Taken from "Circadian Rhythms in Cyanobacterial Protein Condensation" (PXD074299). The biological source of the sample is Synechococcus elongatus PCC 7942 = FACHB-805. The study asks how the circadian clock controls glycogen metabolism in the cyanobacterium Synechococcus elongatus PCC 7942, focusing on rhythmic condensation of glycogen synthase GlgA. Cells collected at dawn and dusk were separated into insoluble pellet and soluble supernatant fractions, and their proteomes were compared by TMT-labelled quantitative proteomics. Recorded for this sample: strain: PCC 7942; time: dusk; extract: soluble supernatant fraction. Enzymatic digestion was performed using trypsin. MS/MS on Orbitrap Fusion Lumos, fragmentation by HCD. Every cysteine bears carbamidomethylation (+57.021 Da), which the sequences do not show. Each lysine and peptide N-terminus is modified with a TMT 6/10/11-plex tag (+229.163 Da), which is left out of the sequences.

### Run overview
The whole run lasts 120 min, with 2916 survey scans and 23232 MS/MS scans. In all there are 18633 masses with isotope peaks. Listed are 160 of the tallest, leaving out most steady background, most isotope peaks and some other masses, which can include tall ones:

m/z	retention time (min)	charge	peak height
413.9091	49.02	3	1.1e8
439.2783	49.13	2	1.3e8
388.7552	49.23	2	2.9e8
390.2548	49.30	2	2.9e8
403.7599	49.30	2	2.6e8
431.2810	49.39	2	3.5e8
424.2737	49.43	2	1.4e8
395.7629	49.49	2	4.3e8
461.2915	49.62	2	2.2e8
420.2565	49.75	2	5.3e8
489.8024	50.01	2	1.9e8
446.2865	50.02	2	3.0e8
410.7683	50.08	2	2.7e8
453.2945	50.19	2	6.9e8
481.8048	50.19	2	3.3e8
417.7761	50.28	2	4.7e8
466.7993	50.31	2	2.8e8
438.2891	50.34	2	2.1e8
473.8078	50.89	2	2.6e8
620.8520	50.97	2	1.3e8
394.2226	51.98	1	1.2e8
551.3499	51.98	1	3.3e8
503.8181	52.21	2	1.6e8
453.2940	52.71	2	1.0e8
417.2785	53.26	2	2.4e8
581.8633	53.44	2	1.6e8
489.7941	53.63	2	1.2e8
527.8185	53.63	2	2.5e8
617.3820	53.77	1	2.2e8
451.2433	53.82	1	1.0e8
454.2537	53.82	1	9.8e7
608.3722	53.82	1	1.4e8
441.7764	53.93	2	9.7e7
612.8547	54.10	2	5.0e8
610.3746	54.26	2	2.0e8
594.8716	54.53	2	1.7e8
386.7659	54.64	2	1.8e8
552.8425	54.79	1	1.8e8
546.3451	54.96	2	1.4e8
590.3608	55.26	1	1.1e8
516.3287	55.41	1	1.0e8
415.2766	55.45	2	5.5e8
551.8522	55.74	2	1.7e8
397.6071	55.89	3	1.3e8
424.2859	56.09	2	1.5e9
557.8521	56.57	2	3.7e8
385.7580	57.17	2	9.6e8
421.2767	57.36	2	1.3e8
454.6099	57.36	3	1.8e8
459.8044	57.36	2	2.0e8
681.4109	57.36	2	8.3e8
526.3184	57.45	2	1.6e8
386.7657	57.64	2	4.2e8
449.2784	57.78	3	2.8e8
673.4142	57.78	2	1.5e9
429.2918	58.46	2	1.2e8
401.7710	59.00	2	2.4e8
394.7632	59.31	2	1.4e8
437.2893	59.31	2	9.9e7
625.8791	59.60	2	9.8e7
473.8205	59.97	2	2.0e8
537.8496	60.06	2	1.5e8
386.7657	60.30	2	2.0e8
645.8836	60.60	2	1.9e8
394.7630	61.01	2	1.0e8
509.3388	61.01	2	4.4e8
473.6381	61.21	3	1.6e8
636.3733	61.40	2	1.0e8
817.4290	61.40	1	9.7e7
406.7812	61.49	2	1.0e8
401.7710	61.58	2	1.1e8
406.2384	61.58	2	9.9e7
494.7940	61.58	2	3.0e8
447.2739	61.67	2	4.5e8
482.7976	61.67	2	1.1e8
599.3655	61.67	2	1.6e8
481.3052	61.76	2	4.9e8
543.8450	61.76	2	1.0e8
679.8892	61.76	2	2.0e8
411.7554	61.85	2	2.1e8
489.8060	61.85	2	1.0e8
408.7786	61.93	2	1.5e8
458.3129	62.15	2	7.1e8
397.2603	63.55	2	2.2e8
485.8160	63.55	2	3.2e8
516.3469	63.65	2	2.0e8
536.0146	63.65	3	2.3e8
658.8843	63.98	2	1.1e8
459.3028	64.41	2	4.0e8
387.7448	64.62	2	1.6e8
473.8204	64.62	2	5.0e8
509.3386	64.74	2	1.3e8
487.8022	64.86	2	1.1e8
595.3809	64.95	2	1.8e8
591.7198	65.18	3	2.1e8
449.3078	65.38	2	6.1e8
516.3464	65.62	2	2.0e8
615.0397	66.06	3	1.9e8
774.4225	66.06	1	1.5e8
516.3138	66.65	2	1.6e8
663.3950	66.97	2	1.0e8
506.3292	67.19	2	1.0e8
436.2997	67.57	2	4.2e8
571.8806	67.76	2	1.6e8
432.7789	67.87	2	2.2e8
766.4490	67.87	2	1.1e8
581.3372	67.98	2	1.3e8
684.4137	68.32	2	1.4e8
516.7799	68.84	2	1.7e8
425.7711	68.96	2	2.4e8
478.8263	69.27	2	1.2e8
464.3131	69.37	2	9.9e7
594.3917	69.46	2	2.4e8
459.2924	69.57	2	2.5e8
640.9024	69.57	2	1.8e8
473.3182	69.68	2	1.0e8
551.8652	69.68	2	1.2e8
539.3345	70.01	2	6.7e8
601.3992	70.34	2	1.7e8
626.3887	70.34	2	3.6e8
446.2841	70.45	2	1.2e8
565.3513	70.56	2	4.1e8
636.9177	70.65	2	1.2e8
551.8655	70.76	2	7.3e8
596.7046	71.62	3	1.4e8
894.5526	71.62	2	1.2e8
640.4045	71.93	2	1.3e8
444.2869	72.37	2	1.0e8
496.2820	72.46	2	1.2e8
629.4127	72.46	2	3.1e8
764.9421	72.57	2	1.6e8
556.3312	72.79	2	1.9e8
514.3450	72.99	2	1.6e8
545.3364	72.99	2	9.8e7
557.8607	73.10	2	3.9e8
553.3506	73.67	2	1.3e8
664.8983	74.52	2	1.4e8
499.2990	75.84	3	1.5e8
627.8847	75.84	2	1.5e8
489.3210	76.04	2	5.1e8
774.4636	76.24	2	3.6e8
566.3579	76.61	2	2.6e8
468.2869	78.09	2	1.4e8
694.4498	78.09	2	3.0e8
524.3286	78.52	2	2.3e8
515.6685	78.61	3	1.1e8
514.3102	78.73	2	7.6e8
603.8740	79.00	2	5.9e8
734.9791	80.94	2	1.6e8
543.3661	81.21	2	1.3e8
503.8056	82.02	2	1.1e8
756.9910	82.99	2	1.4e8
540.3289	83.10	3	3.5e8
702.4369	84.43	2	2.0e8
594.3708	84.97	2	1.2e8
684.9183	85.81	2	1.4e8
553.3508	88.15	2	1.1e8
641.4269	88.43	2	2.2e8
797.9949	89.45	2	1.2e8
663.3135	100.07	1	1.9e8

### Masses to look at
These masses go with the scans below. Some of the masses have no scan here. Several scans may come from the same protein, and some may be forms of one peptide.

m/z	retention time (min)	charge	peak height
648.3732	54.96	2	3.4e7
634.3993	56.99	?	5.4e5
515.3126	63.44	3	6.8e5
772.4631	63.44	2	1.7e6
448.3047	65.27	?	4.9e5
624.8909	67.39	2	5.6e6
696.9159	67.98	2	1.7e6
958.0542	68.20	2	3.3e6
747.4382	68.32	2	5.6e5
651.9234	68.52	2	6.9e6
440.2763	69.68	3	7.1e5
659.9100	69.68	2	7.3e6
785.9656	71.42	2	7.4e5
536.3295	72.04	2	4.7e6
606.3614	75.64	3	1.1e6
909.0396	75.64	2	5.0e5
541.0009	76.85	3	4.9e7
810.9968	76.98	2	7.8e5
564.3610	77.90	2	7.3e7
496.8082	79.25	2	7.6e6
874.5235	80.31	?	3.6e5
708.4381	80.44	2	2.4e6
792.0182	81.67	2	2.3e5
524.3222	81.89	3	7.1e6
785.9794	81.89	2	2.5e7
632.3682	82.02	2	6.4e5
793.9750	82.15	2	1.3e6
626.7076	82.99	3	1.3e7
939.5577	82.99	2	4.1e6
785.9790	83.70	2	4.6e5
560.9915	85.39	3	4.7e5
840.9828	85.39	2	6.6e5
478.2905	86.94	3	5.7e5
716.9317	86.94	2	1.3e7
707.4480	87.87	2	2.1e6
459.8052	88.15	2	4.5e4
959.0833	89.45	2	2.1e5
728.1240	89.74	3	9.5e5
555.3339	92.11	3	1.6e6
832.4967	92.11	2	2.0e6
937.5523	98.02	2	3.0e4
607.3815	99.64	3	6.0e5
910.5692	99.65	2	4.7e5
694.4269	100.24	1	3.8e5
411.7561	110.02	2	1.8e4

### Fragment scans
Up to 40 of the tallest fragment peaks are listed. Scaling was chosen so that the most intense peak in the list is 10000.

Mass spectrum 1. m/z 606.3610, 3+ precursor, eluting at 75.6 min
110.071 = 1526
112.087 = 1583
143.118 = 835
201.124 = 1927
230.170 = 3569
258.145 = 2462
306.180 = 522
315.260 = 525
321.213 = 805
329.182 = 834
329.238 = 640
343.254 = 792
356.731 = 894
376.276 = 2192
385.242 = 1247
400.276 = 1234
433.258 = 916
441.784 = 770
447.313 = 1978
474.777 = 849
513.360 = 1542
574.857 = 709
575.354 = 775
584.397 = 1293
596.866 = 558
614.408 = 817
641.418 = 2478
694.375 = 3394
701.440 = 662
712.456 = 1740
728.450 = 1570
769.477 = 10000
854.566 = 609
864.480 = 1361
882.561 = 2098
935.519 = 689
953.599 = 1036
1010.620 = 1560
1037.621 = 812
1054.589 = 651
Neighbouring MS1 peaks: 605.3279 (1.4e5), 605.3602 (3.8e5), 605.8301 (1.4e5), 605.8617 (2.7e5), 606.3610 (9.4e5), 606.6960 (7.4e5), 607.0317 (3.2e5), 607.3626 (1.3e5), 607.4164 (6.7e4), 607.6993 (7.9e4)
Fragment assignments: 201.12 (internal-LS), 230.17 (whole tag), 258.15 (internal-GLS), 329.18 (internal-AGLS), 329.24 (b1), 376.28 (y1), 400.28 (b2), 447.31 (y2), 513.36 (b3), 584.40 (b4), 641.42 (b5), 694.38 (y4), 712.46 (b6), 769.48 (b7), 854.57 (a8), 864.48 (y6), 882.56 (b8), 935.52 (y7), 953.60 (b9), 1010.62 (b10)
Candidates:
* VAIAGAGLAGLSCAK [secure]

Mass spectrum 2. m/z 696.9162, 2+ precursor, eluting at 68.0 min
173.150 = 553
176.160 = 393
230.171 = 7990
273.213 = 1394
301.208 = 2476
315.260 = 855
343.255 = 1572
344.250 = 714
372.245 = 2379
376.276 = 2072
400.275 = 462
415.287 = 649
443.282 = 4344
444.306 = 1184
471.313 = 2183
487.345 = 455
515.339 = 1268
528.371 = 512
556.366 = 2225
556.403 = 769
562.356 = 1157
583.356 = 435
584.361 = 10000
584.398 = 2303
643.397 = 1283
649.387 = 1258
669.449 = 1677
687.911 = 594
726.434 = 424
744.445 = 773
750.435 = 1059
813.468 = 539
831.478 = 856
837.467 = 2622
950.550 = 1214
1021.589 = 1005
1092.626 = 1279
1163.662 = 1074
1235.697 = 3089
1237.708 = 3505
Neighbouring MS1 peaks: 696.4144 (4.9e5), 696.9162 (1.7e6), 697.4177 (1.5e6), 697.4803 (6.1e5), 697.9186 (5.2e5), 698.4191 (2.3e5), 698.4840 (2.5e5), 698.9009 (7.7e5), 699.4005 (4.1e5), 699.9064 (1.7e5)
Fragment assignments: 230.17 (whole tag), 273.21 (a1), 301.21 (b1), 344.25 (a2), 372.25 (b2), 376.28 (y1), 415.29 (a3), 443.28 (b3), 528.37 (a4), 556.37 (b4), 562.36 (y2), 643.40 (b5), 649.39 (y3), 687.91 (precursor-H2O++), 726.43 (b6-H2O), 744.45 (b6), 750.44 (y4), 813.47 (b7-H2O), 831.48 (b7), 837.47 (y5), 950.55 (y6), 1021.59 (y7), 1092.63 (y8)
Candidates:
* AAAISTSWK [secure]

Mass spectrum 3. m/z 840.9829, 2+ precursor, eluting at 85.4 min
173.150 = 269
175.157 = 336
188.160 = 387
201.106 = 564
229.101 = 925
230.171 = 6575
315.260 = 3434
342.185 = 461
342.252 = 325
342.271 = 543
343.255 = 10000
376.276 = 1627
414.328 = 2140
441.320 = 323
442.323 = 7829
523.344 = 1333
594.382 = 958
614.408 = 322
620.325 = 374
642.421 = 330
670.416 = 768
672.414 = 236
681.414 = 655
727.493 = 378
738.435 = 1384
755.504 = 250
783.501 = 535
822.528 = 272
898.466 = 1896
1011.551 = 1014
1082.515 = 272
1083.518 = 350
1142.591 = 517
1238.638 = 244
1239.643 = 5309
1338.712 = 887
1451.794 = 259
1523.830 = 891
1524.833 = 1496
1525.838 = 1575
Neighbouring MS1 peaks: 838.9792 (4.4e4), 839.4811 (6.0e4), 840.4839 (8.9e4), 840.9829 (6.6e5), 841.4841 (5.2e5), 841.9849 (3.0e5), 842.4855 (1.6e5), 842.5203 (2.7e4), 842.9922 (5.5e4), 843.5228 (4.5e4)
Fragment assignments: 201.11 (internal-PM-CO), 229.10 (internal-PM), 230.17 (whole tag), 315.26 (a1), 342.19 (internal-PML), 343.26 (b1), 376.28 (y1), 414.33 (a2), 442.32 (b2), 523.34 (y2), 594.38 (y3), 620.33 (y9++), 642.42 (a4), 670.42 (b4), 681.41 (y4), 738.44 (y5), 755.50 (a5), 783.50 (b5), 898.47 (y6), 1011.55 (y7), 1142.59 (y8), 1239.64 (y9), 1338.71 (y10)
Candidates:
* LVPMLCGSAFK [secure]

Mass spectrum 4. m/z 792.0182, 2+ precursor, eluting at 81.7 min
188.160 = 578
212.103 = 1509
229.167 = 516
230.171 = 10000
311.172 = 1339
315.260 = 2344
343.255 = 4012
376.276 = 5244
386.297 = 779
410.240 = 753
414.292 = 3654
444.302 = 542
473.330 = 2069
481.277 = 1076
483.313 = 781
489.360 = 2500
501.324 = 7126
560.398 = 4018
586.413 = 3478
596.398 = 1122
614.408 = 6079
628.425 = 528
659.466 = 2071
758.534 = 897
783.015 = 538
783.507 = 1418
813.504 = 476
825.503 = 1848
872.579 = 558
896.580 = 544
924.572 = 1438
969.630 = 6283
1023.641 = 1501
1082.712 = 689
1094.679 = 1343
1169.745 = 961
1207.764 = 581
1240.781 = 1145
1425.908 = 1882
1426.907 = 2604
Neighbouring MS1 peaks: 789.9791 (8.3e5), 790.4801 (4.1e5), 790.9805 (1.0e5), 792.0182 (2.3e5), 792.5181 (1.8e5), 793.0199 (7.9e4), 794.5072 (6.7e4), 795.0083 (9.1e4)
Fragment assignments: 212.10 (internal-PN), 230.17 (whole tag), 311.17 (internal-PNV), 315.26 (a1), 343.26 (b1), 376.28 (y1), 386.30 (a2), 410.24 (internal-PNVV), 414.29 (b2), 473.33 (a3), 481.28 (internal-PNVVA), 483.31 (b3-H2O), 489.36 (y2), 501.32 (b3), 560.40 (y3), 586.41 (a4), 596.40 (b4-H2O), 614.41 (b4), 659.47 (y4), 758.53 (y5), 783.02 (precursor-H2O++), 783.51 (precursor-NH3++), 825.50 (b6), 872.58 (y6), 896.58 (a7), 924.57 (b7), 969.63 (y7), 1023.64 (b8), 1082.71 (y8), 1094.68 (b9), 1169.75 (y9), 1207.76 (b10), 1240.78 (y10)
Candidates:
* LASLPNVVAIK [secure]

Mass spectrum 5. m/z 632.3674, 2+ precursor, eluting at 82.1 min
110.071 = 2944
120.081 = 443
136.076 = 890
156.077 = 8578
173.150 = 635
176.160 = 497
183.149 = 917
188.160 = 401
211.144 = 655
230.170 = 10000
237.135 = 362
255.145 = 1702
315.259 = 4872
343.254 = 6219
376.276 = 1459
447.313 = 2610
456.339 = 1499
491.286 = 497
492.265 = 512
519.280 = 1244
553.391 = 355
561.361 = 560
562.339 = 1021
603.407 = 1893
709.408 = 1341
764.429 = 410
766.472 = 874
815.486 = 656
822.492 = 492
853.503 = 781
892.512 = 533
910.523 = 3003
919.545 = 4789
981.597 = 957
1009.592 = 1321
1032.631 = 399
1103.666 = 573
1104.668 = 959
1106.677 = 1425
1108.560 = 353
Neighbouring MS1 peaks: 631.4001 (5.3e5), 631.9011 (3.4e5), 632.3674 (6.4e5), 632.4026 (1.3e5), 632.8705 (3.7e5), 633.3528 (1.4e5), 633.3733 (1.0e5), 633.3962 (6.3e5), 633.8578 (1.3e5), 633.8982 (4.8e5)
Fragment assignments: 110.07 (immonium H), 120.08 (immonium F), 136.08 (immonium Y), 156.08 (y1), 230.17 (whole tag), 237.14 (y2-H2O), 255.15 (y2), 315.26 (a1), 343.25 (b1), 456.34 (b2), 603.41 (b3), 766.47 (b4), 853.50 (b5), 892.51 (b6-H2O), 910.52 (b6), 981.60 (a7), 1009.59 (b7)
Candidates:
* ILFYSGVVH [secure]

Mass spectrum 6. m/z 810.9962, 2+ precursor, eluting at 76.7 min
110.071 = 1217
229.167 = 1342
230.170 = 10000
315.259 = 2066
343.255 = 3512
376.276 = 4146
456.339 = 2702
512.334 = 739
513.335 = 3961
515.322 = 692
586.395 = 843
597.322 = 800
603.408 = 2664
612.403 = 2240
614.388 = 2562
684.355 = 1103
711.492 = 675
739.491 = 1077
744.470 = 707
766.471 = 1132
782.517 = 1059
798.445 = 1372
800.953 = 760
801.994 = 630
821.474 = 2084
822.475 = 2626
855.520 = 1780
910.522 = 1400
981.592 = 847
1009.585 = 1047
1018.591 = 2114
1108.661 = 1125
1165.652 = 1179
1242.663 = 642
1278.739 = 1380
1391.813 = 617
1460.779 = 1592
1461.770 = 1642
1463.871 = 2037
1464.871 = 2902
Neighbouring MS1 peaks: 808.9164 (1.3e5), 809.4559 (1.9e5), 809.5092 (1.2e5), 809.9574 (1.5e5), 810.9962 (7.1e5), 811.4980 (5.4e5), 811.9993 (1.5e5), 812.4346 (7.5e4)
Relative to scan 5, this peptide measures about 357.26 Da heavier. Recurring here: scan 5's b1, b2, b3, b4, b6 and b7. Moved by the same mass: that scan's y1 to 513.34 (y2 here), y2 to 612.40 (y3 here).
Fragment assignments: 110.07 (immonium H), 230.17 (whole tag), 315.26 (a1), 343.26 (b1), 376.28 (y1), 456.34 (b2), 513.34 (y2), 603.41 (b3), 612.40 (y3), 766.47 (b4), 801.99 (precursor-H2O++), 855.52 (y6), 910.52 (b6), 981.59 (a7), 1009.59 (b7), 1018.59 (y7), 1108.66 (b8), 1165.65 (y8), 1278.74 (y9)
Candidates:
* ILFYSGVVHK [secure]

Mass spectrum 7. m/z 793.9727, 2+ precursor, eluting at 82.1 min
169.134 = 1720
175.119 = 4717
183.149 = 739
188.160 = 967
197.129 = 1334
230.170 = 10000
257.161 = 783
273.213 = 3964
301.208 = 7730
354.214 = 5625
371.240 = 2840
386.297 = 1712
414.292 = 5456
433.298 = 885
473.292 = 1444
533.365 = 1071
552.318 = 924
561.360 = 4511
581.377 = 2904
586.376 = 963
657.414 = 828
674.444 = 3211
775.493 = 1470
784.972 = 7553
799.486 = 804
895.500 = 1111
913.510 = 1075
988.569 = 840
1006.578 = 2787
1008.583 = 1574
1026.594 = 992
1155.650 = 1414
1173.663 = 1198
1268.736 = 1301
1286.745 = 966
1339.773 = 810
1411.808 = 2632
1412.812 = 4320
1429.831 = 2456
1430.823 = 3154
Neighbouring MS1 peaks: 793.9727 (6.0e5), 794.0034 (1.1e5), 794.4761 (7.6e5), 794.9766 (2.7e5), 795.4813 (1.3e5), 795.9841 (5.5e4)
Fragment assignments: none made
Candidates: no peptide assigned

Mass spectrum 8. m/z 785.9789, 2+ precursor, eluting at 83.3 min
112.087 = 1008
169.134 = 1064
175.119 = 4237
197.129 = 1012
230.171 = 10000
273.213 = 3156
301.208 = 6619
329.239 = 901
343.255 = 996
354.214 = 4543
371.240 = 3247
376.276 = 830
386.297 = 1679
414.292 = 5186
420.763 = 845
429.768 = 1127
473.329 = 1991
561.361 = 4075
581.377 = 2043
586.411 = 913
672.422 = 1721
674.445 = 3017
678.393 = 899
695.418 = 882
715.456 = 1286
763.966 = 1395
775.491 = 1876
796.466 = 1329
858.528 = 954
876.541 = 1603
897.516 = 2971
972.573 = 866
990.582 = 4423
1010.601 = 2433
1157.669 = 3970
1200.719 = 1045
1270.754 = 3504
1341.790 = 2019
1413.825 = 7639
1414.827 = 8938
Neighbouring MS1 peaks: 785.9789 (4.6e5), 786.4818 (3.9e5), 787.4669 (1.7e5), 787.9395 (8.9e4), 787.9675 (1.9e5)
Fragment assignments: 112.09 (immonium R-NH3), 169.13 (internal-PV-CO), 175.12 (y1), 197.13 (internal-PV), 230.17 (whole tag), 273.21 (a1), 301.21 (b1), 354.21 (y3-NH3), 371.24 (y3), 386.30 (a2), 414.29 (b2), 561.36 (b3), 581.38 (y5), 674.45 (b4), 678.39 (y6-NH3), 695.42 (y6), 775.49 (b5), 796.47 (y7), 858.53 (b6-H2O), 876.54 (b6), 897.52 (y8), 972.57 (b7-H2O), 990.58 (b7), 1010.60 (y9), 1157.67 (y10), 1200.72 (b9), 1270.75 (y11)
Candidates:
* ALFLTTNPIPVR [secure]

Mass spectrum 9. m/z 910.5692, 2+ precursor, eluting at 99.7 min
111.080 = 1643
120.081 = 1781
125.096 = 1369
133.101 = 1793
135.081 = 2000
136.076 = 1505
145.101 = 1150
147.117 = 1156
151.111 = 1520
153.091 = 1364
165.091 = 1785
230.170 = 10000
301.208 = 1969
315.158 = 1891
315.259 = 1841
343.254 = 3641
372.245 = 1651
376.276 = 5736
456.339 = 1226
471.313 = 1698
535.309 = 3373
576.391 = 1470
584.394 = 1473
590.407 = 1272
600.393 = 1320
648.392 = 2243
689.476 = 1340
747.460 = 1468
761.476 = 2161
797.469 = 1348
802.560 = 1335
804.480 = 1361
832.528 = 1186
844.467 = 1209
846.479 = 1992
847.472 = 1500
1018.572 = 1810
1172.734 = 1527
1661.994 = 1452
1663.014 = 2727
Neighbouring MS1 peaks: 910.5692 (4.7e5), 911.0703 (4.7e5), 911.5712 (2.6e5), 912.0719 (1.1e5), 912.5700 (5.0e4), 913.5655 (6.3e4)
Fragment assignments: 136.08 (immonium Y), 230.17 (whole tag), 315.26 (a1), 343.25 (b1), 376.28 (y1), 471.31 (b3), 584.39 (b4), 590.41 (y3), 747.46 (b5), 804.48 (b6), 832.53 (y5)
Candidates:
* LGALYGLALETLK [probable]

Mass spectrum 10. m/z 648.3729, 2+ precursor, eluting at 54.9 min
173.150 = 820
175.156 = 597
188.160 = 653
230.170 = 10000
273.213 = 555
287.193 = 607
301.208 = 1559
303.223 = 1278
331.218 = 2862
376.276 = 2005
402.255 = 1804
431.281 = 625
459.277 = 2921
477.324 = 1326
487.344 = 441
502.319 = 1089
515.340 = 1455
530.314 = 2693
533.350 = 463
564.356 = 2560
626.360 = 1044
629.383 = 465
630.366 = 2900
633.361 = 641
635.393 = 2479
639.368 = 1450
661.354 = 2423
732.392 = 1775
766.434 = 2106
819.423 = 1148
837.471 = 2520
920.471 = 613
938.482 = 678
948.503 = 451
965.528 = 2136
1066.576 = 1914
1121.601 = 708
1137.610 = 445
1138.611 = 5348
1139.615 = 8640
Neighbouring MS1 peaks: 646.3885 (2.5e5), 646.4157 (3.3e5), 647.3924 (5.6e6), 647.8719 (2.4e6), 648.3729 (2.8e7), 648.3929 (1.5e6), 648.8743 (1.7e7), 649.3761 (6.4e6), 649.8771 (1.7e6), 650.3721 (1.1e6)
Fragment assignments: 230.17 (whole tag), 303.22 (a1), 331.22 (b1), 376.28 (y1), 431.28 (a2), 459.28 (b2), 477.32 (y2), 502.32 (a3), 530.31 (b3), 564.36 (y3), 633.36 (a4), 635.39 (y4), 639.37 (precursor-H2O++), 661.35 (b4), 732.39 (b5), 766.43 (y5), 819.42 (b6), 837.47 (y6), 920.47 (b7), 948.50 (y7-NH3), 965.53 (y7)
Candidates:
* TQAMASTK [secure]

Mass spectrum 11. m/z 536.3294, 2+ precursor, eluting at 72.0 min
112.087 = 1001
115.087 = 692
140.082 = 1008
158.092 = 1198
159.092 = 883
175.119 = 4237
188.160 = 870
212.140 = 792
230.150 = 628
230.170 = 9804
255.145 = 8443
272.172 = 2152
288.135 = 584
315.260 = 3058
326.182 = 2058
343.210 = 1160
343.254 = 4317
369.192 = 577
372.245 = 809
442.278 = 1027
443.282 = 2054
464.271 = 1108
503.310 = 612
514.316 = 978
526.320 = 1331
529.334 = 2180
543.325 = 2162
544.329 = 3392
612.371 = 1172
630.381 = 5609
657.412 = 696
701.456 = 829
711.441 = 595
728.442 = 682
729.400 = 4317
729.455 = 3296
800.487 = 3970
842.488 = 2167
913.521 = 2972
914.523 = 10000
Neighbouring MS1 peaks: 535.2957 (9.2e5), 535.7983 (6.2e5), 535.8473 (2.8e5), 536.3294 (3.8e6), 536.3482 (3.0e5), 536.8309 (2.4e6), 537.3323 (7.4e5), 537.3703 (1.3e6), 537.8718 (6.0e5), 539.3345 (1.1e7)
Fragment assignments: 112.09 (immonium R-NH3), 158.09 (y1-NH3), 159.09 (immonium W), 175.12 (y1), 230.17 (whole tag), 255.15 (y2-NH3), 272.17 (y2), 288.14 (internal-WT), 315.26 (a1), 326.18 (y3-NH3), 343.21 (y3), 343.25 (b1), 442.28 (y4), 529.33 (b2), 543.33 (y5), 612.37 (b3-H2O), 630.38 (b3), 701.46 (a4), 711.44 (b4-H2O), 729.40 (y6), 729.46 (b4), 800.49 (b5)
Candidates:
* LWTVAPR [secure]

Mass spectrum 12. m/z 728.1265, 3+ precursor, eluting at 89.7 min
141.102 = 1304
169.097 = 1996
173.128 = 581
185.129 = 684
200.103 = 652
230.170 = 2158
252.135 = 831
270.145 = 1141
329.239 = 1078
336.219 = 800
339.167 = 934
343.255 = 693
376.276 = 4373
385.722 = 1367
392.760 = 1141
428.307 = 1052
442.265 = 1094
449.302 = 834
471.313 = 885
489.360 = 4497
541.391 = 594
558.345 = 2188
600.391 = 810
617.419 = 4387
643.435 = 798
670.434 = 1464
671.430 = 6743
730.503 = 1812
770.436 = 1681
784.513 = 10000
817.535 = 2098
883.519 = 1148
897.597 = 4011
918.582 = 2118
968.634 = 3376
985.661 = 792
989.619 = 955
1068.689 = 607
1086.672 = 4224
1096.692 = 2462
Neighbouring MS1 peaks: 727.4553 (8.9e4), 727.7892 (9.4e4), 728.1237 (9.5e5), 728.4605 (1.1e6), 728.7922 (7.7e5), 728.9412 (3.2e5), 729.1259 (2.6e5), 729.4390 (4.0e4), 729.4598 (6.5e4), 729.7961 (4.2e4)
Fragment assignments: 141.10 (internal-PA-CO), 169.10 (internal-PA), 185.13 (internal-LA), 200.10 (internal-AQ), 230.17 (whole tag), 252.14 (internal-PAT-H2O), 270.15 (internal-PAT), 343.26 (b1), 376.28 (y1), 442.27 (internal-QSLL), 471.31 (b2), 489.36 (y2), 558.35 (b3), 600.39 (y3-NH3), 617.42 (y3), 643.44 (a4), 671.43 (b4), 730.50 (y4), 784.51 (b5), 817.54 (y5), 897.60 (b6), 918.58 (y6), 968.63 (b7), 989.62 (y7), 1068.69 (a8), 1086.67 (y8), 1096.69 (b8)
Candidates:
* LQSLLLAQPATSLQLK [secure]

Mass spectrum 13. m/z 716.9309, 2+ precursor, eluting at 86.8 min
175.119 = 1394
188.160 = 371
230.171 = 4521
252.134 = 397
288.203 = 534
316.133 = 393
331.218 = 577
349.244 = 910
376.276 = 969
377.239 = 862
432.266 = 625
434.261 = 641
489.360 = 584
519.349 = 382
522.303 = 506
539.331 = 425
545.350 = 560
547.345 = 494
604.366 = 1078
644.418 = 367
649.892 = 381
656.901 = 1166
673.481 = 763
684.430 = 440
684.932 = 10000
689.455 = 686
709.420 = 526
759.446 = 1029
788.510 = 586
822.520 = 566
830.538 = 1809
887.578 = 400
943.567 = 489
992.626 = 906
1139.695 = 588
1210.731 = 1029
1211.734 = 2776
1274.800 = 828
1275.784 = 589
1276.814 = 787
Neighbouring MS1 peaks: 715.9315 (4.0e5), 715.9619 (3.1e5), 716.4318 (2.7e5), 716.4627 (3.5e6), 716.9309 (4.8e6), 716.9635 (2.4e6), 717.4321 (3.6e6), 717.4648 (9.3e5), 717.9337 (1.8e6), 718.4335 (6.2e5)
Fragment assignments: 175.12 (y1), 230.17 (whole tag), 288.20 (y2), 349.24 (a1), 377.24 (b1), 434.26 (b2), 519.35 (a3), 539.33 (y5-CH4SO), 547.35 (b3), 604.37 (b4), 684.93 (precursor-CH4SO++), 822.52 (y8-CH4SO), 830.54 (b6), 992.63 (y10-CH4SO)
Candidates:
* FGLGLLPAM[+15.9949]IR [secure]

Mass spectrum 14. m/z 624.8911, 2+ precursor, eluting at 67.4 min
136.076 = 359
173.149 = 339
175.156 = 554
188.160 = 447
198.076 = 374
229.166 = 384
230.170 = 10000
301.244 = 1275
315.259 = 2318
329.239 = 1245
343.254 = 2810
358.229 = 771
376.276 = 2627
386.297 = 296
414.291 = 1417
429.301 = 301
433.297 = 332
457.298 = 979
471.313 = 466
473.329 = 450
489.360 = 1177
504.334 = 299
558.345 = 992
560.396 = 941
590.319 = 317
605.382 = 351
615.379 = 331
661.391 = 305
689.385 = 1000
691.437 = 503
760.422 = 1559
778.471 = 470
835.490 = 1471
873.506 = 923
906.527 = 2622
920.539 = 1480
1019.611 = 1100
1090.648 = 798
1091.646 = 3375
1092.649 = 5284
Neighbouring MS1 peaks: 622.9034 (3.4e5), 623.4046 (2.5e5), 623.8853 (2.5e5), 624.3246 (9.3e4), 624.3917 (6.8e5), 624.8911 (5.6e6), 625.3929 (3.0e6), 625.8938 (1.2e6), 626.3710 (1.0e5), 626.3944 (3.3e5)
Fragment assignments: 230.17 (whole tag), 315.26 (a1), 343.25 (b1), 376.28 (y1), 386.30 (a2), 414.29 (b2), 471.31 (b3), 489.36 (y2), 558.35 (b4), 560.40 (y3), 661.39 (a5), 689.39 (b5), 691.44 (y4), 760.42 (b6), 778.47 (y5), 835.49 (y6), 873.51 (b7), 906.53 (y7)
Candidates:
* IAGSMAIK [secure]

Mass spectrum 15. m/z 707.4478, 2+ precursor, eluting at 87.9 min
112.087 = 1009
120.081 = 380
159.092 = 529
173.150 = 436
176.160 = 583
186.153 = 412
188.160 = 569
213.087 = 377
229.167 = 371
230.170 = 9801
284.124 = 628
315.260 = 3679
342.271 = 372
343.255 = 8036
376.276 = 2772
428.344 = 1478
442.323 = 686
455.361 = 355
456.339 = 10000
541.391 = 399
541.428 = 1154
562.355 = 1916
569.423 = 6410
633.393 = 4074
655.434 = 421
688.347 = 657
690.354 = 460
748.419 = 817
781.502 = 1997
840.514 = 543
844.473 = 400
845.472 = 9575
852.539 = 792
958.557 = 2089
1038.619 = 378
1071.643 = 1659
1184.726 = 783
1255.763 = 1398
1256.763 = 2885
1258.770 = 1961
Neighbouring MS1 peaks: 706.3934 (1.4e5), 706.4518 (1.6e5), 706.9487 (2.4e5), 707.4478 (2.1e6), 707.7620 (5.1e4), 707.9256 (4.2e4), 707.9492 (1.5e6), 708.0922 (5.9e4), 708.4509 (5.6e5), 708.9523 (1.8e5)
Fragment assignments: 159.09 (immonium W), 213.09 (internal-PD), 230.17 (whole tag), 284.12 (internal-PDA), 315.26 (a1), 343.26 (b1), 376.28 (y1), 428.34 (a2), 456.34 (b2), 541.43 (a3), 562.36 (y2), 569.42 (b3), 633.39 (y3), 748.42 (y4), 781.50 (b5), 845.47 (y5), 852.54 (b6), 958.56 (y6), 1038.62 (b7), 1071.64 (y7)
Candidates:
* LLLPDAWK [secure]

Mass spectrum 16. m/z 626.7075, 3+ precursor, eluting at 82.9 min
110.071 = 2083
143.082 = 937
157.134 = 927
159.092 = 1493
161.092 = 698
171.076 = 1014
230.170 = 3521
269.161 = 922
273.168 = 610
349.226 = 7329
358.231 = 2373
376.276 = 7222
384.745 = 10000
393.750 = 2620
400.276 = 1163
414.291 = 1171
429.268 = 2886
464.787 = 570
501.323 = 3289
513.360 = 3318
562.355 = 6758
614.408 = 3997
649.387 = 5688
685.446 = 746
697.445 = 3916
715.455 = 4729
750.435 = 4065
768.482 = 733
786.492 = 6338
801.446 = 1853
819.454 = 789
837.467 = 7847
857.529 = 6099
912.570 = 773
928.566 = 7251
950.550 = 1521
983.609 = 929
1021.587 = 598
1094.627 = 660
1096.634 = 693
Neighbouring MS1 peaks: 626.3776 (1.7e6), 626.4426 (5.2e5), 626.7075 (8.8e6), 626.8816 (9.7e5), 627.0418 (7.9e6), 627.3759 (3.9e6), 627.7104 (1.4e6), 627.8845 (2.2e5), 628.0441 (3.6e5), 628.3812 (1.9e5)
Compared with scan 2, the neutral mass is about 485.28 Da heavier. Shared peaks include that scan's y1, y2, y3, y4, y5, y6 and y7. Moved by the same mass: that scan's b1 to 786.49 (b6 here), b2 to 857.53 (b7 here), b3 to 928.57 (b8 here).
Fragment assignments: 143.08 (internal-AA), 159.09 (immonium W), 230.17 (whole tag), 273.17 (y2-NH3++), 376.28 (y1), 400.28 (b2), 429.27 (internal-ITIT), 501.32 (b3), 562.36 (y2), 614.41 (b4), 649.39 (y3), 697.45 (b5-H2O), 715.46 (b5), 750.44 (y4), 768.48 (b6-H2O), 786.49 (b6), 819.45 (y5-H2O), 837.47 (y5), 857.53 (b7), 928.57 (b8), 950.55 (y6), 1021.59 (y7)
Candidates:
* GITITAAAISTSWK [secure]

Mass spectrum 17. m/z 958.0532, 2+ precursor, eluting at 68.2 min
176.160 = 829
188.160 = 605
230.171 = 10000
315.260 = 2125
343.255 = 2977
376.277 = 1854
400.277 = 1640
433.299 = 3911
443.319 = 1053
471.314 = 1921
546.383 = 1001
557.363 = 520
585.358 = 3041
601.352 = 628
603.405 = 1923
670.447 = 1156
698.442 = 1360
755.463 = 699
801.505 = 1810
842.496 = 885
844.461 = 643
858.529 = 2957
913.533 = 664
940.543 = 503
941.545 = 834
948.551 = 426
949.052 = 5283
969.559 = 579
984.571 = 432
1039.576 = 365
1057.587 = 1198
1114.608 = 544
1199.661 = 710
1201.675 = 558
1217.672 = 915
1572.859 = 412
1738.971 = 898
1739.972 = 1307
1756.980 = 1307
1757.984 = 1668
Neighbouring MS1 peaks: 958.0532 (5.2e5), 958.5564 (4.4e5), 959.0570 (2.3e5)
Fragment assignments: none made
Candidates: no reliable match

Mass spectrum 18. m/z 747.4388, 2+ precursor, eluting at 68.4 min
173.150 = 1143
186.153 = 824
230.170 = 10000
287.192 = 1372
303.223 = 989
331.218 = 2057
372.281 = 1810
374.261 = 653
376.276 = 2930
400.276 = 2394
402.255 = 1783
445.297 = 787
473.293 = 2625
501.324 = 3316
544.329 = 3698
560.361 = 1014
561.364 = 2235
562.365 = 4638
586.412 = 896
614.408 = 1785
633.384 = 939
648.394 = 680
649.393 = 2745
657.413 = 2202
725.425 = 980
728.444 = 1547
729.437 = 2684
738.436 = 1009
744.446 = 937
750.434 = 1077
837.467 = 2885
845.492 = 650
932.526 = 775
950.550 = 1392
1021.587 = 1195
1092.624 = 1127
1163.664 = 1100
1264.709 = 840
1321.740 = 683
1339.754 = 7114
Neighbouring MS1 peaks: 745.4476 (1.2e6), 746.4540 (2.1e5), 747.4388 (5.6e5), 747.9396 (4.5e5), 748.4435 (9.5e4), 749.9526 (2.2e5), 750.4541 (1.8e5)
Against scan 2, this peptide measures about 101.05 Da heavier. Recurring here: scan 2's y1, y3, y4, y5, y6, y7 and y8. Shifted by that mass: scan 2's b1 to 402.26 (b2 here), b2 to 473.29 (b3 here), b3 to 544.33 (b4 here), b4 to 657.41 (b5 here), b5 to 744.45 (b6 here).
Fragment assignments: 230.17 (whole tag), 303.22 (a1), 331.22 (b1), 374.26 (a2), 376.28 (y1), 402.26 (b2), 445.30 (a3), 473.29 (b3), 544.33 (b4), 649.39 (y3), 657.41 (b5), 738.44 (precursor-H2O++), 744.45 (b6), 750.43 (y4), 837.47 (y5), 845.49 (b7), 932.53 (b8), 950.55 (y6), 1021.59 (y7), 1092.62 (y8), 1163.66 (y9)
Candidates:
* TAAAISTSWK [secure]

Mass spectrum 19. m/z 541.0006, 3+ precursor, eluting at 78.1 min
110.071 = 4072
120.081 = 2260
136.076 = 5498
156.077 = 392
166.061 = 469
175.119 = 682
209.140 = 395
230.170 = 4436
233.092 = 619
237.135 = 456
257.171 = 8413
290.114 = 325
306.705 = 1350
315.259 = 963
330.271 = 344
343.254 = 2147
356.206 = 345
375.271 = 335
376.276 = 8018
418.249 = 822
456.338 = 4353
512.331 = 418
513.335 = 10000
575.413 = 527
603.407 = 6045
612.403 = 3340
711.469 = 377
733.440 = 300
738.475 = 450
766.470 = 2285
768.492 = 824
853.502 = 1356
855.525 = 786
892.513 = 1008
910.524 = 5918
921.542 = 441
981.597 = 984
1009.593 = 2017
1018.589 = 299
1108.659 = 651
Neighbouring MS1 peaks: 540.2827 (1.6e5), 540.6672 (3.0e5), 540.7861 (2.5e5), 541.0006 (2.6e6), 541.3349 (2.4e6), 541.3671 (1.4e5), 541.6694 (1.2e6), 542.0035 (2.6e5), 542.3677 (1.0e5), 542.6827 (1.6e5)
Same neutral mass as scan 6, in a different charge state. Shared peaks include scan 6's b6, b7, b8, y1, y2, y3, y6 and y7.
Fragment assignments: 110.07 (immonium H), 120.08 (immonium F), 136.08 (immonium Y), 209.14 (internal-VH-CO), 230.17 (whole tag), 237.14 (internal-VH), 257.17 (y2++), 306.71 (y3++), 315.26 (a1), 343.25 (b1), 376.28 (y1), 456.34 (b2), 513.34 (y2), 575.41 (a3), 603.41 (b3), 612.40 (y3), 711.47 (y4), 738.48 (a4), 766.47 (b4), 768.49 (y5), 853.50 (b5), 855.53 (y6), 892.51 (b6-H2O), 910.52 (b6), 981.60 (a7), 1009.59 (b7), 1018.59 (y7), 1108.66 (b8)
Candidates:
* ILFYSGVVHK [secure]

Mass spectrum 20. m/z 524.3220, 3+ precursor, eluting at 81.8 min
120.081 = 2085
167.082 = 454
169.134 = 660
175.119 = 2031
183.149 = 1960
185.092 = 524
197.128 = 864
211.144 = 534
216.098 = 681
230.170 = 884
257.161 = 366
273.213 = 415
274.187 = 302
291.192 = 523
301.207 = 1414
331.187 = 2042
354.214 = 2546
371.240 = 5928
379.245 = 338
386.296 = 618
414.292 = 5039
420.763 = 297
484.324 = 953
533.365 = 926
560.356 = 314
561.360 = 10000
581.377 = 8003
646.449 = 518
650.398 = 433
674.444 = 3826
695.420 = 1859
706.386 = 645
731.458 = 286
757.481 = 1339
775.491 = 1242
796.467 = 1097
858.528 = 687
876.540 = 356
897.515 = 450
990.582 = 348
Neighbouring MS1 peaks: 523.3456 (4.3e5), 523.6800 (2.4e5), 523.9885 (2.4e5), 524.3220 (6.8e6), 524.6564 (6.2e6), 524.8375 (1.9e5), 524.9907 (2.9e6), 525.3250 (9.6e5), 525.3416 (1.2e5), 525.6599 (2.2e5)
The same neutral mass as scan 8, in a different charge state. The peaks in common include that scan's b6, b7, y1, y3, y5, y6, y7 and y8.
Fragment assignments: 120.08 (immonium F), 169.13 (internal-PV-CO), 175.12 (y1), 183.15 (internal-PI-CO), 197.13 (internal-PV), 211.14 (internal-PI), 216.10 (internal-TN), 230.17 (whole tag), 257.16 (y2-NH3), 273.21 (a1), 274.19 (y2), 291.19 (y5++), 301.21 (b1), 354.21 (y3-NH3), 371.24 (y3), 386.30 (a2), 414.29 (b2), 484.32 (y4), 533.37 (a3), 561.36 (b3), 581.38 (y5), 646.45 (a4), 674.44 (b4), 695.42 (y6), 757.48 (b5-H2O), 775.49 (b5), 796.47 (y7), 858.53 (b6-H2O), 876.54 (b6), 897.52 (y8), 990.58 (b7)
Candidates:
* ALFLTTNPIPVR [secure]

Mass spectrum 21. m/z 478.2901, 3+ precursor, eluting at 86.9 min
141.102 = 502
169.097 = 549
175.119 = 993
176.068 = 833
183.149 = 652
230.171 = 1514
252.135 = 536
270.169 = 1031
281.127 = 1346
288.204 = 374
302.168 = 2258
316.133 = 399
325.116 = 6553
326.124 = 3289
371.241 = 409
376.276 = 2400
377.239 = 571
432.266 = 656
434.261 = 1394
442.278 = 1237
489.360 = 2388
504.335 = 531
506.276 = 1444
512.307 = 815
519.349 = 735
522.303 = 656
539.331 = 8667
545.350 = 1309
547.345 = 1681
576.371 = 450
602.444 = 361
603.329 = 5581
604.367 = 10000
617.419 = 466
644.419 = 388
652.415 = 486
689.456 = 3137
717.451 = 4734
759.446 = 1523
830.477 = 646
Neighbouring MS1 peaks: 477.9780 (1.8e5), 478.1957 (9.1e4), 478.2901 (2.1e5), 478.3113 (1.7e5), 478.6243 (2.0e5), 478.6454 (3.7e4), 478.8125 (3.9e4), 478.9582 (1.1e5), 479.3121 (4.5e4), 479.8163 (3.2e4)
The same neutral mass as scan 13, in a different charge state and at about the same time. The peaks in common include that scan's b1, b2, b3, b4, y1 and y2.
Fragment assignments: 141.10 (internal-PA-CO), 169.10 (internal-PA), 175.12 (y1), 230.17 (whole tag), 270.17 (y5-CH4SO++), 288.20 (y2), 302.17 (y5++), 316.13 (internal-PAM[+15.9949]), 371.24 (y3-CH4SO), 377.24 (b1), 434.26 (b2), 442.28 (y4-CH4SO), 506.28 (y4), 519.35 (a3), 539.33 (y5-CH4SO), 547.35 (b3), 576.37 (a4), 603.33 (y5), 604.37 (b4), 652.42 (y6-CH4SO), 689.46 (a5), 717.45 (b5)
Candidates:
* FGLGLLPAM[+15.9949]IR [secure]
Probably mixed in: TTLVDALLK/3 at m/z 477.98, with 376.28 (y1), 432.27 (b2), 489.36 (y2), 545.35 (b3), 602.44 (y3), 644.42 (b4), 759.45 (b5), 830.48 (b6)

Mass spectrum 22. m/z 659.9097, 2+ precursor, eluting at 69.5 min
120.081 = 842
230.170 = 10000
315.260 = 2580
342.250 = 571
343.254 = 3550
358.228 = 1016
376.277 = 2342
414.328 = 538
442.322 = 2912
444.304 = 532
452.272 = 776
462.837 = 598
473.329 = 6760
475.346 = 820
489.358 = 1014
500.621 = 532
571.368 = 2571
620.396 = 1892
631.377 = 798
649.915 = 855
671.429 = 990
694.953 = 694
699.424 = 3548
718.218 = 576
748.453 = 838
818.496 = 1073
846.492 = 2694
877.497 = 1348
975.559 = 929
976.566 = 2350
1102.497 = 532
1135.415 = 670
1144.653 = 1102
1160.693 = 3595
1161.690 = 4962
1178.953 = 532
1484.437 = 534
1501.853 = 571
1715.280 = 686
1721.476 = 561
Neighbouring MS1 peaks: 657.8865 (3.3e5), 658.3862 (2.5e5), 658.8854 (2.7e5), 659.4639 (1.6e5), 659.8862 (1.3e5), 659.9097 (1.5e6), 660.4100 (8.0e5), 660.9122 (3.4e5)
Fragment assignments: 120.08 (immonium F), 230.17 (whole tag), 315.26 (a1), 343.25 (b1), 376.28 (y1), 414.33 (a2), 442.32 (b2), 473.33 (y2), 571.37 (b3), 620.40 (y3), 671.43 (a4), 699.42 (b4), 748.45 (y4), 818.50 (a5), 846.49 (b5), 877.50 (y5), 976.57 (y6)
Candidates:
* IVEQFPK [secure]

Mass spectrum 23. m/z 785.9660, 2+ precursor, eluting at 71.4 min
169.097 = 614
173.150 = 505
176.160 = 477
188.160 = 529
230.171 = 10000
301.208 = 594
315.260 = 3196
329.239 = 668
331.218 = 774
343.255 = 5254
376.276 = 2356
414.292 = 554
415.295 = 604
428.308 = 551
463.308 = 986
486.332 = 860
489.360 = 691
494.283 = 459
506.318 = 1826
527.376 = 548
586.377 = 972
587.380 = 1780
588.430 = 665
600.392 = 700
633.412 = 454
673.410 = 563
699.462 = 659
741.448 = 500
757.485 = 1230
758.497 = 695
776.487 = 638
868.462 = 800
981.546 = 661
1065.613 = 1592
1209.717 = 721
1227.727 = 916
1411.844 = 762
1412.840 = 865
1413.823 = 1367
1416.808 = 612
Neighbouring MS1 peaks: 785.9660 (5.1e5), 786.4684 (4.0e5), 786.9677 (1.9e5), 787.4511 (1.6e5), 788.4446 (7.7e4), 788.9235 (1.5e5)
Fragment assignments: 230.17 (whole tag), 315.26 (a1), 343.26 (b1), 376.28 (y1), 463.31 (y2), 506.32 (b2), 633.41 (y4), 1065.61 (y8)
Candidates:
* LYPATYAVSK [secure]

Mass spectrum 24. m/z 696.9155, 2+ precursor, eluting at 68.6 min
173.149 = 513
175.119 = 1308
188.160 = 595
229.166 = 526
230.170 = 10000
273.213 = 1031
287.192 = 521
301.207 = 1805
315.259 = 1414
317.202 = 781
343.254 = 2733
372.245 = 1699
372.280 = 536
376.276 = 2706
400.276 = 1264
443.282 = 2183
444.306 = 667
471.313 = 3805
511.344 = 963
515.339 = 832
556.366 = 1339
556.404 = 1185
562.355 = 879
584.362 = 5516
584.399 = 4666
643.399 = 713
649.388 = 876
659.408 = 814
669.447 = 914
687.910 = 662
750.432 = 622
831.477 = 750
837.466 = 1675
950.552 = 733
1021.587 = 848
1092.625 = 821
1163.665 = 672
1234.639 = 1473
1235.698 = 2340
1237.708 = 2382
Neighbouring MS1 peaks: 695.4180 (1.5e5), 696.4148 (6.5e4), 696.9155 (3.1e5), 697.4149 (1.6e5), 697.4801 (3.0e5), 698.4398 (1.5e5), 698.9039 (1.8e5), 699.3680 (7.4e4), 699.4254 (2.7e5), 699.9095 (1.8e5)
Same precursor as scan 2. Recurring here: that scan's y1, y2, y3, y4, y5, y6, y7 and y8.
Fragment assignments: 230.17 (whole tag), 273.21 (a1), 301.21 (b1), 372.25 (b2), 376.28 (y1), 443.28 (b3), 556.37 (b4), 562.36 (y2), 643.40 (b5), 649.39 (y3), 687.91 (precursor-H2O++), 750.43 (y4), 831.48 (b7), 837.47 (y5), 950.55 (y6), 1021.59 (y7), 1092.63 (y8)
Candidates:
* AAAISTSWK [secure]

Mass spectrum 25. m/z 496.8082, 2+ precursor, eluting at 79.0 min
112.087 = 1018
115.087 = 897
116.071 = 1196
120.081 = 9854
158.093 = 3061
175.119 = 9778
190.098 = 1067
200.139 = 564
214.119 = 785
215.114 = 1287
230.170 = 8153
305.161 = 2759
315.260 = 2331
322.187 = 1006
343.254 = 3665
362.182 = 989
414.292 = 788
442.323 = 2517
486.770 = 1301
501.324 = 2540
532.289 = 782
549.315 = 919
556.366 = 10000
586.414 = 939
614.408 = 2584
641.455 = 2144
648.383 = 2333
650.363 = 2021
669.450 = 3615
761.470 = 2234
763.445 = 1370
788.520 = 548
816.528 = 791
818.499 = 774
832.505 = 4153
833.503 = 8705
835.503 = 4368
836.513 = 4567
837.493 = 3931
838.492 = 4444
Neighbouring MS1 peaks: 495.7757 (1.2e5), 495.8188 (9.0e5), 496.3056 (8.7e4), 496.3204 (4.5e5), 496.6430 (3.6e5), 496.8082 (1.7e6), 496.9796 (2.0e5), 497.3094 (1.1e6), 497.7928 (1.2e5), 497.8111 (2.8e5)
Fragment assignments: 112.09 (immonium R-NH3), 120.08 (immonium F), 158.09 (y1-NH3), 175.12 (y1), 215.11 (y2-NH3), 230.17 (whole tag), 315.26 (a1), 343.25 (b1), 362.18 (y3-NH3), 414.29 (b2), 501.32 (b3), 586.41 (a4), 614.41 (b4), 650.36 (y6), 761.47 (b5), 818.50 (b6)
Candidates:
* LASLFGR [secure]

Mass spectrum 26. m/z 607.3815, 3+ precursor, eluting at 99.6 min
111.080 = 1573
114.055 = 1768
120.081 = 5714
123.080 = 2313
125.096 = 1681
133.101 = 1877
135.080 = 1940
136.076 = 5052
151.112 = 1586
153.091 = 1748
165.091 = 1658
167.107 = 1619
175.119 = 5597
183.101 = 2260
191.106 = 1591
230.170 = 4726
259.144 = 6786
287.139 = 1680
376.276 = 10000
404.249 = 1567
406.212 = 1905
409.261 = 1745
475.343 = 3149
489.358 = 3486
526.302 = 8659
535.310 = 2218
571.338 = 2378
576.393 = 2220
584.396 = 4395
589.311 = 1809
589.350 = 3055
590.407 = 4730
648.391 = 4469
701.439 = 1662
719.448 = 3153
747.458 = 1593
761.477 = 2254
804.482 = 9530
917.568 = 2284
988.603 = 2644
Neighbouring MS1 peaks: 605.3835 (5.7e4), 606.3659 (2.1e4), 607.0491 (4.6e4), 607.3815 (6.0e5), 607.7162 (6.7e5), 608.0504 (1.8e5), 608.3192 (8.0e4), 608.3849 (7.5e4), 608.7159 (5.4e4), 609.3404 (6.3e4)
Same neutral mass as scan 9, in a different charge state and at about the same time. Shared peaks include that scan's b4, b5, b6, y1 and y3.
Fragment assignments: 136.08 (immonium Y), 230.17 (whole tag), 376.28 (y1), 489.36 (y2), 584.40 (b4), 590.41 (y3), 701.44 (y4-H2O), 719.45 (y4), 747.46 (b5), 804.48 (b6), 917.57 (b7), 988.60 (b8)
Candidates:
* LGALYGLALETLK [secure]

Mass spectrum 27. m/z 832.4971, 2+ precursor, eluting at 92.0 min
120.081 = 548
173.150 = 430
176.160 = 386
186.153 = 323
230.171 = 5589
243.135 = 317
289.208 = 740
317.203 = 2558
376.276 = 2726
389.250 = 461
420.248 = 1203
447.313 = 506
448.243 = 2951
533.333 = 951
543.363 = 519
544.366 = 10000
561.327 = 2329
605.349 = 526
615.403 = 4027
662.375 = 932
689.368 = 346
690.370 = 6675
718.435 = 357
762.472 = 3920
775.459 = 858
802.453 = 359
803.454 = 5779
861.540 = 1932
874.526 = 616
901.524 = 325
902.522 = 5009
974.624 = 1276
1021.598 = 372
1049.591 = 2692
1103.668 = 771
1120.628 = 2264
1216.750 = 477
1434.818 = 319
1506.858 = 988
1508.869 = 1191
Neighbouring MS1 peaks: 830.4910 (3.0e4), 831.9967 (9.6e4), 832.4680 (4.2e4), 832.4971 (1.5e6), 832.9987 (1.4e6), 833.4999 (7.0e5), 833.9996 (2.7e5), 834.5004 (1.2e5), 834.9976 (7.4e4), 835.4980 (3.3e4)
Fragment assignments: 120.08 (immonium F), 230.17 (whole tag), 243.14 (internal-LE), 289.21 (a1), 317.20 (b1), 376.28 (y1), 420.25 (a2), 447.31 (y2), 448.24 (b2), 533.33 (a3), 544.37 (y3), 561.33 (b3), 615.40 (y4), 662.38 (a4), 690.37 (b4), 762.47 (y5), 775.46 (a5), 803.45 (b5), 861.54 (y6), 874.53 (a6), 902.52 (b6), 974.62 (y7), 1021.60 (a7), 1049.59 (b7), 1103.67 (y8), 1120.63 (b8), 1216.75 (y9)
Candidates:
* SMLELVFAPAK [secure]

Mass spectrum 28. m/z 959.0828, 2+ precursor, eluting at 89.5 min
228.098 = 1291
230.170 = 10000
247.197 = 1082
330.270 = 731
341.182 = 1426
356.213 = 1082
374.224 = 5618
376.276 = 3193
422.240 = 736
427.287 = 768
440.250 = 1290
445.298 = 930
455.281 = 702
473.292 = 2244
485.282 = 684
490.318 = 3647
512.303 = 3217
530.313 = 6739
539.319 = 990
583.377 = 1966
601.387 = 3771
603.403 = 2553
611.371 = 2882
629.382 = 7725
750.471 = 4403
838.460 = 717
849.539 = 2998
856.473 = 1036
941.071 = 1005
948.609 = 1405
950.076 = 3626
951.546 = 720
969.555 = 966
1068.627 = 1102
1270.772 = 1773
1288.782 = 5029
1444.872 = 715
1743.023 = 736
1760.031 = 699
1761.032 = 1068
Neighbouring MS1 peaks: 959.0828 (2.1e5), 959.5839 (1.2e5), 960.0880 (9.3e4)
Fragment assignments: none made
Candidates: not identified

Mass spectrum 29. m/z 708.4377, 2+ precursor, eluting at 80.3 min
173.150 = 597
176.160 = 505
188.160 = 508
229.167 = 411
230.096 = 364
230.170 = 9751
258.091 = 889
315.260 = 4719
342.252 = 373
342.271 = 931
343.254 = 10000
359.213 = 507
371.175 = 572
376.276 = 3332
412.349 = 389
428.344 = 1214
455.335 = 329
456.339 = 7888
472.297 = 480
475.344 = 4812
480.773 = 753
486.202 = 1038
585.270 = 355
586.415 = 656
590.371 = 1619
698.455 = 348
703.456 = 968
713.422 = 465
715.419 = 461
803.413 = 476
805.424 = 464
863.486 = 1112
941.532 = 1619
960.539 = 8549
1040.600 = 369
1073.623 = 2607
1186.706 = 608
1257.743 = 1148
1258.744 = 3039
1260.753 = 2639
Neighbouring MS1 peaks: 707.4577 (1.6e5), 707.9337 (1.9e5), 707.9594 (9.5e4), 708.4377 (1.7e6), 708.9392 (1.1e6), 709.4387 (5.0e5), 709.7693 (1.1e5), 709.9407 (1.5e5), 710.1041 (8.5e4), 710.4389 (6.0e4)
Fragment assignments: 230.10 (internal-PC-CO), 230.17 (whole tag), 258.09 (internal-PC), 315.26 (a1), 343.25 (b1), 371.18 (internal-LPC), 376.28 (y1), 428.34 (a2), 456.34 (b2), 475.34 (y2), 480.77 (y6++), 486.20 (internal-PCLD), 585.27 (internal-PCLDV), 590.37 (y3), 703.46 (y4), 713.42 (b4), 863.49 (y5), 941.53 (b6), 960.54 (y6), 1040.60 (b7), 1073.62 (y7)
Candidates:
* ILPCLDVK [secure]

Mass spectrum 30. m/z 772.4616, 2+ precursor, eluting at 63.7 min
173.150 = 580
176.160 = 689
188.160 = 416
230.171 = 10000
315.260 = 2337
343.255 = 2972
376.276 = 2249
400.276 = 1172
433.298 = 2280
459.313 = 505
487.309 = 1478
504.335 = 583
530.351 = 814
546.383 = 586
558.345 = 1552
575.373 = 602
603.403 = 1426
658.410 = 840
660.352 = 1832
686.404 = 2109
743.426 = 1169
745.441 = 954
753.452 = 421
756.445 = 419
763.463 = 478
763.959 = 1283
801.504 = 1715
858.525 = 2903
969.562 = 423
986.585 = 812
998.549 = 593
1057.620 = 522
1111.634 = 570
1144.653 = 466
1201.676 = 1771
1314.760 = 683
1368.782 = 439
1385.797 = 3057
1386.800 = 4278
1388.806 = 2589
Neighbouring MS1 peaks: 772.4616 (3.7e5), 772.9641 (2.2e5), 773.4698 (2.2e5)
Fragment assignments: 230.17 (whole tag), 315.26 (a1), 343.26 (b1), 376.28 (y1), 400.28 (b2), 433.30 (y2), 459.31 (a3), 487.31 (b3), 530.35 (a4), 546.38 (y3), 558.35 (b4), 603.40 (y4), 658.41 (a5), 686.40 (b5), 743.43 (b6), 763.46 (precursor-H2O++), 801.50 (y6), 858.53 (y7), 969.56 (y8-NH3), 986.59 (y8), 998.55 (b9), 1057.62 (y9), 1111.63 (b10), 1144.65 (y10), 1201.68 (y11)
Candidates:
* IGSAQGPTGLGK [secure]

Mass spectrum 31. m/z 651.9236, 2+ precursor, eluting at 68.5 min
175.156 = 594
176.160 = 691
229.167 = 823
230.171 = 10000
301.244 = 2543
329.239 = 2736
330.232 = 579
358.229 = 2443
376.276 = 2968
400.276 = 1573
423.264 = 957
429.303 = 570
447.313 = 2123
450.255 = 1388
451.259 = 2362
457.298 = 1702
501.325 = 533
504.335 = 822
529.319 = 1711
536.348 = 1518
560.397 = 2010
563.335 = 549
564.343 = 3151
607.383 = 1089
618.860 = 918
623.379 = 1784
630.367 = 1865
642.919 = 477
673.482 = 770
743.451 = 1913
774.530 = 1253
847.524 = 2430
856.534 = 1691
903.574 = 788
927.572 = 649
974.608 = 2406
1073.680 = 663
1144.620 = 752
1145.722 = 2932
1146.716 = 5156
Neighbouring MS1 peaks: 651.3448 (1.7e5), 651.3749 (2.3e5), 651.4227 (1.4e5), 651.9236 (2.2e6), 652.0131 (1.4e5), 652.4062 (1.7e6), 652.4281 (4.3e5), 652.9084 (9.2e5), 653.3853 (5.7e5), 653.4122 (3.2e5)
Fragment assignments: 230.17 (whole tag), 301.24 (a1), 329.24 (b1), 376.28 (y1), 400.28 (b2), 429.30 (y2-H2O), 447.31 (y2), 501.33 (a3), 529.32 (b3), 560.40 (y3), 630.37 (b4), 642.92 (precursor-H2O++), 673.48 (y4), 743.45 (b5), 774.53 (y5), 856.53 (b6), 903.57 (y6), 927.57 (b7), 974.61 (y7)
Candidates:
* VAETIIAK [secure]

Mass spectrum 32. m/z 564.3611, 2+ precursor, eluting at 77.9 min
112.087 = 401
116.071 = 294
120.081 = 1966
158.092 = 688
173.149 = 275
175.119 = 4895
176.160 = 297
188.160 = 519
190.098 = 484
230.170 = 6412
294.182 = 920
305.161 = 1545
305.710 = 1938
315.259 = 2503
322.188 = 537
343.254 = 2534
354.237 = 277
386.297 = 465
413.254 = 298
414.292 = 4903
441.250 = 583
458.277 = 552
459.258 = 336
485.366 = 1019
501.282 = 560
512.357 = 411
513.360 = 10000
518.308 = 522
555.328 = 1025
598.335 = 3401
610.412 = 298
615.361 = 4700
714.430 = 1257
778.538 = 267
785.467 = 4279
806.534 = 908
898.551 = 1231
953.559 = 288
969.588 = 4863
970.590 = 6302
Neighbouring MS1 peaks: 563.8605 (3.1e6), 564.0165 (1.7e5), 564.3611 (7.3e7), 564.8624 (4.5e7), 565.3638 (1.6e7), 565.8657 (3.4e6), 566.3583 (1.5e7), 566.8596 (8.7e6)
Fragment assignments: 112.09 (immonium R-NH3), 120.08 (immonium F), 158.09 (y1-NH3), 175.12 (y1), 230.17 (whole tag), 294.18 (internal-VPP), 305.16 (y2-NH3), 315.26 (a1), 322.19 (y2), 343.25 (b1), 386.30 (a2), 414.29 (b2), 441.25 (internal-PPVF), 485.37 (a3), 501.28 (y4-NH3), 513.36 (b3), 518.31 (y4), 598.34 (y5-NH3), 610.41 (b4), 615.36 (y5), 714.43 (y6), 778.54 (a6), 785.47 (y7), 806.53 (b6)
Candidates:
* IAVPPVFR [secure]

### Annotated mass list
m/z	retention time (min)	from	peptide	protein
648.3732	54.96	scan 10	TQAMASTK	sat
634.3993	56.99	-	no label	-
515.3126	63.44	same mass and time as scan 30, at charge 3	IGSAQGPTGLGK	psbC
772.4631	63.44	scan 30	IGSAQGPTGLGK	psbC
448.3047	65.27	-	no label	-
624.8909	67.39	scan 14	IAGSMAIK	fusA
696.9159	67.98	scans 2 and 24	AAAISTSWK	fusA
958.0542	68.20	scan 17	no label	-
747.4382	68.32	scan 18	TAAAISTSWK	fusA
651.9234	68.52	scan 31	VAETIIAK	fusA
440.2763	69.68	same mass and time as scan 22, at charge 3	IVEQFPK	ftsH
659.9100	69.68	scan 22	IVEQFPK	ftsH
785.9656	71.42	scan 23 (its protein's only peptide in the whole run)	LYPATYAVSK	Glucose-1-phosphate thymidylyltransferase (Q31LD8) (rests on one peptide)
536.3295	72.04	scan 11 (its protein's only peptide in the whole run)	LWTVAPR	Beta-carotene 15,15'-dioxygenase (Q31RU1) (rests on one peptide)
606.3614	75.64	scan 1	VAIAGAGLAGLSCAK	pds
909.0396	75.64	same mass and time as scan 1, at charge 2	VAIAGAGLAGLSCAK	pds
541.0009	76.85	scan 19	ILFYSGVVHK	fusA
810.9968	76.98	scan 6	ILFYSGVVHK	fusA
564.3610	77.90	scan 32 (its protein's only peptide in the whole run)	IAVPPVFR	Anti-sigma K factor RskA C-terminal domain-containing protein (Q31LN4) (rests on one peptide)
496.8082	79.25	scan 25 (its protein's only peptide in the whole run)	LASLFGR	rhdA (rests on one peptide)
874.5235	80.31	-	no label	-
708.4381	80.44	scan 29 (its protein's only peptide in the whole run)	ILPCLDVK	hisF (rests on one peptide)
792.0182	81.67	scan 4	LASLPNVVAIK	dapA
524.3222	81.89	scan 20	ALFLTTNPIPVR	dapA
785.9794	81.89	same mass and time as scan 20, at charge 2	ALFLTTNPIPVR	dapA
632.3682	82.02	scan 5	ILFYSGVVH	fusA
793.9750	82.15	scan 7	no label	-
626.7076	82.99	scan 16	GITITAAAISTSWK	fusA
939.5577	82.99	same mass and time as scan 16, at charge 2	GITITAAAISTSWK	fusA
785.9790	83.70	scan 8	ALFLTTNPIPVR	dapA
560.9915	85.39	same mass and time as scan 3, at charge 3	LVPMLCGSAFK	fusA
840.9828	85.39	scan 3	LVPMLCGSAFK	fusA
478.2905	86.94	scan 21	FGLGLLPAM[+15.9949]IR	pds
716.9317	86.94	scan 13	FGLGLLPAM[+15.9949]IR	pds
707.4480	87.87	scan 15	LLLPDAWK	pds
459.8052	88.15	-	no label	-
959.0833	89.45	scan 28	no label	-
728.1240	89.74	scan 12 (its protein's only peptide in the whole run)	LQSLLLAQPATSLQLK	RING-type E3 ubiquitin transferase (Q31N13) (rests on one peptide)
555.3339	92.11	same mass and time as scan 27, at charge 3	SMLELVFAPAK	pds
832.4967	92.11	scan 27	SMLELVFAPAK	pds
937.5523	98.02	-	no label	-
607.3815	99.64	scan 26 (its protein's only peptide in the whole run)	LGALYGLALETLK	Ycf20-like protein (Q31PJ4) (rests on one peptide)
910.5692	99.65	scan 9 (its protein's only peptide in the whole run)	LGALYGLALETLK	Ycf20-like protein (Q31PJ4) (rests on one peptide)
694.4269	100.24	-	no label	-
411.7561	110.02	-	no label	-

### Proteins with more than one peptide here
- Scans 1, 13, 15, 21 and 27: 4 peptides of 15-cis-phytoene desaturase (pds, P26294). These scans cover residues 3-17, 128-138, 280-287 and 347-357 of its 474 residues.
- Scans 2, 3, 5, 6, 14, 16, 18, 19, 24 and 31: 8 peptides of Elongation factor G (fusA, Q31PV4). These scans cover residues 30-39, 60-73, 256-266, 583-590 and 682-689 of its 694 residues.
- Scans 4, 8 and 20: 2 peptides of 4-hydroxy-tetrahydrodipicolinate synthase (dapA, Q31M42). These scans cover residues 157-167 and 248-259 of its 299 residues.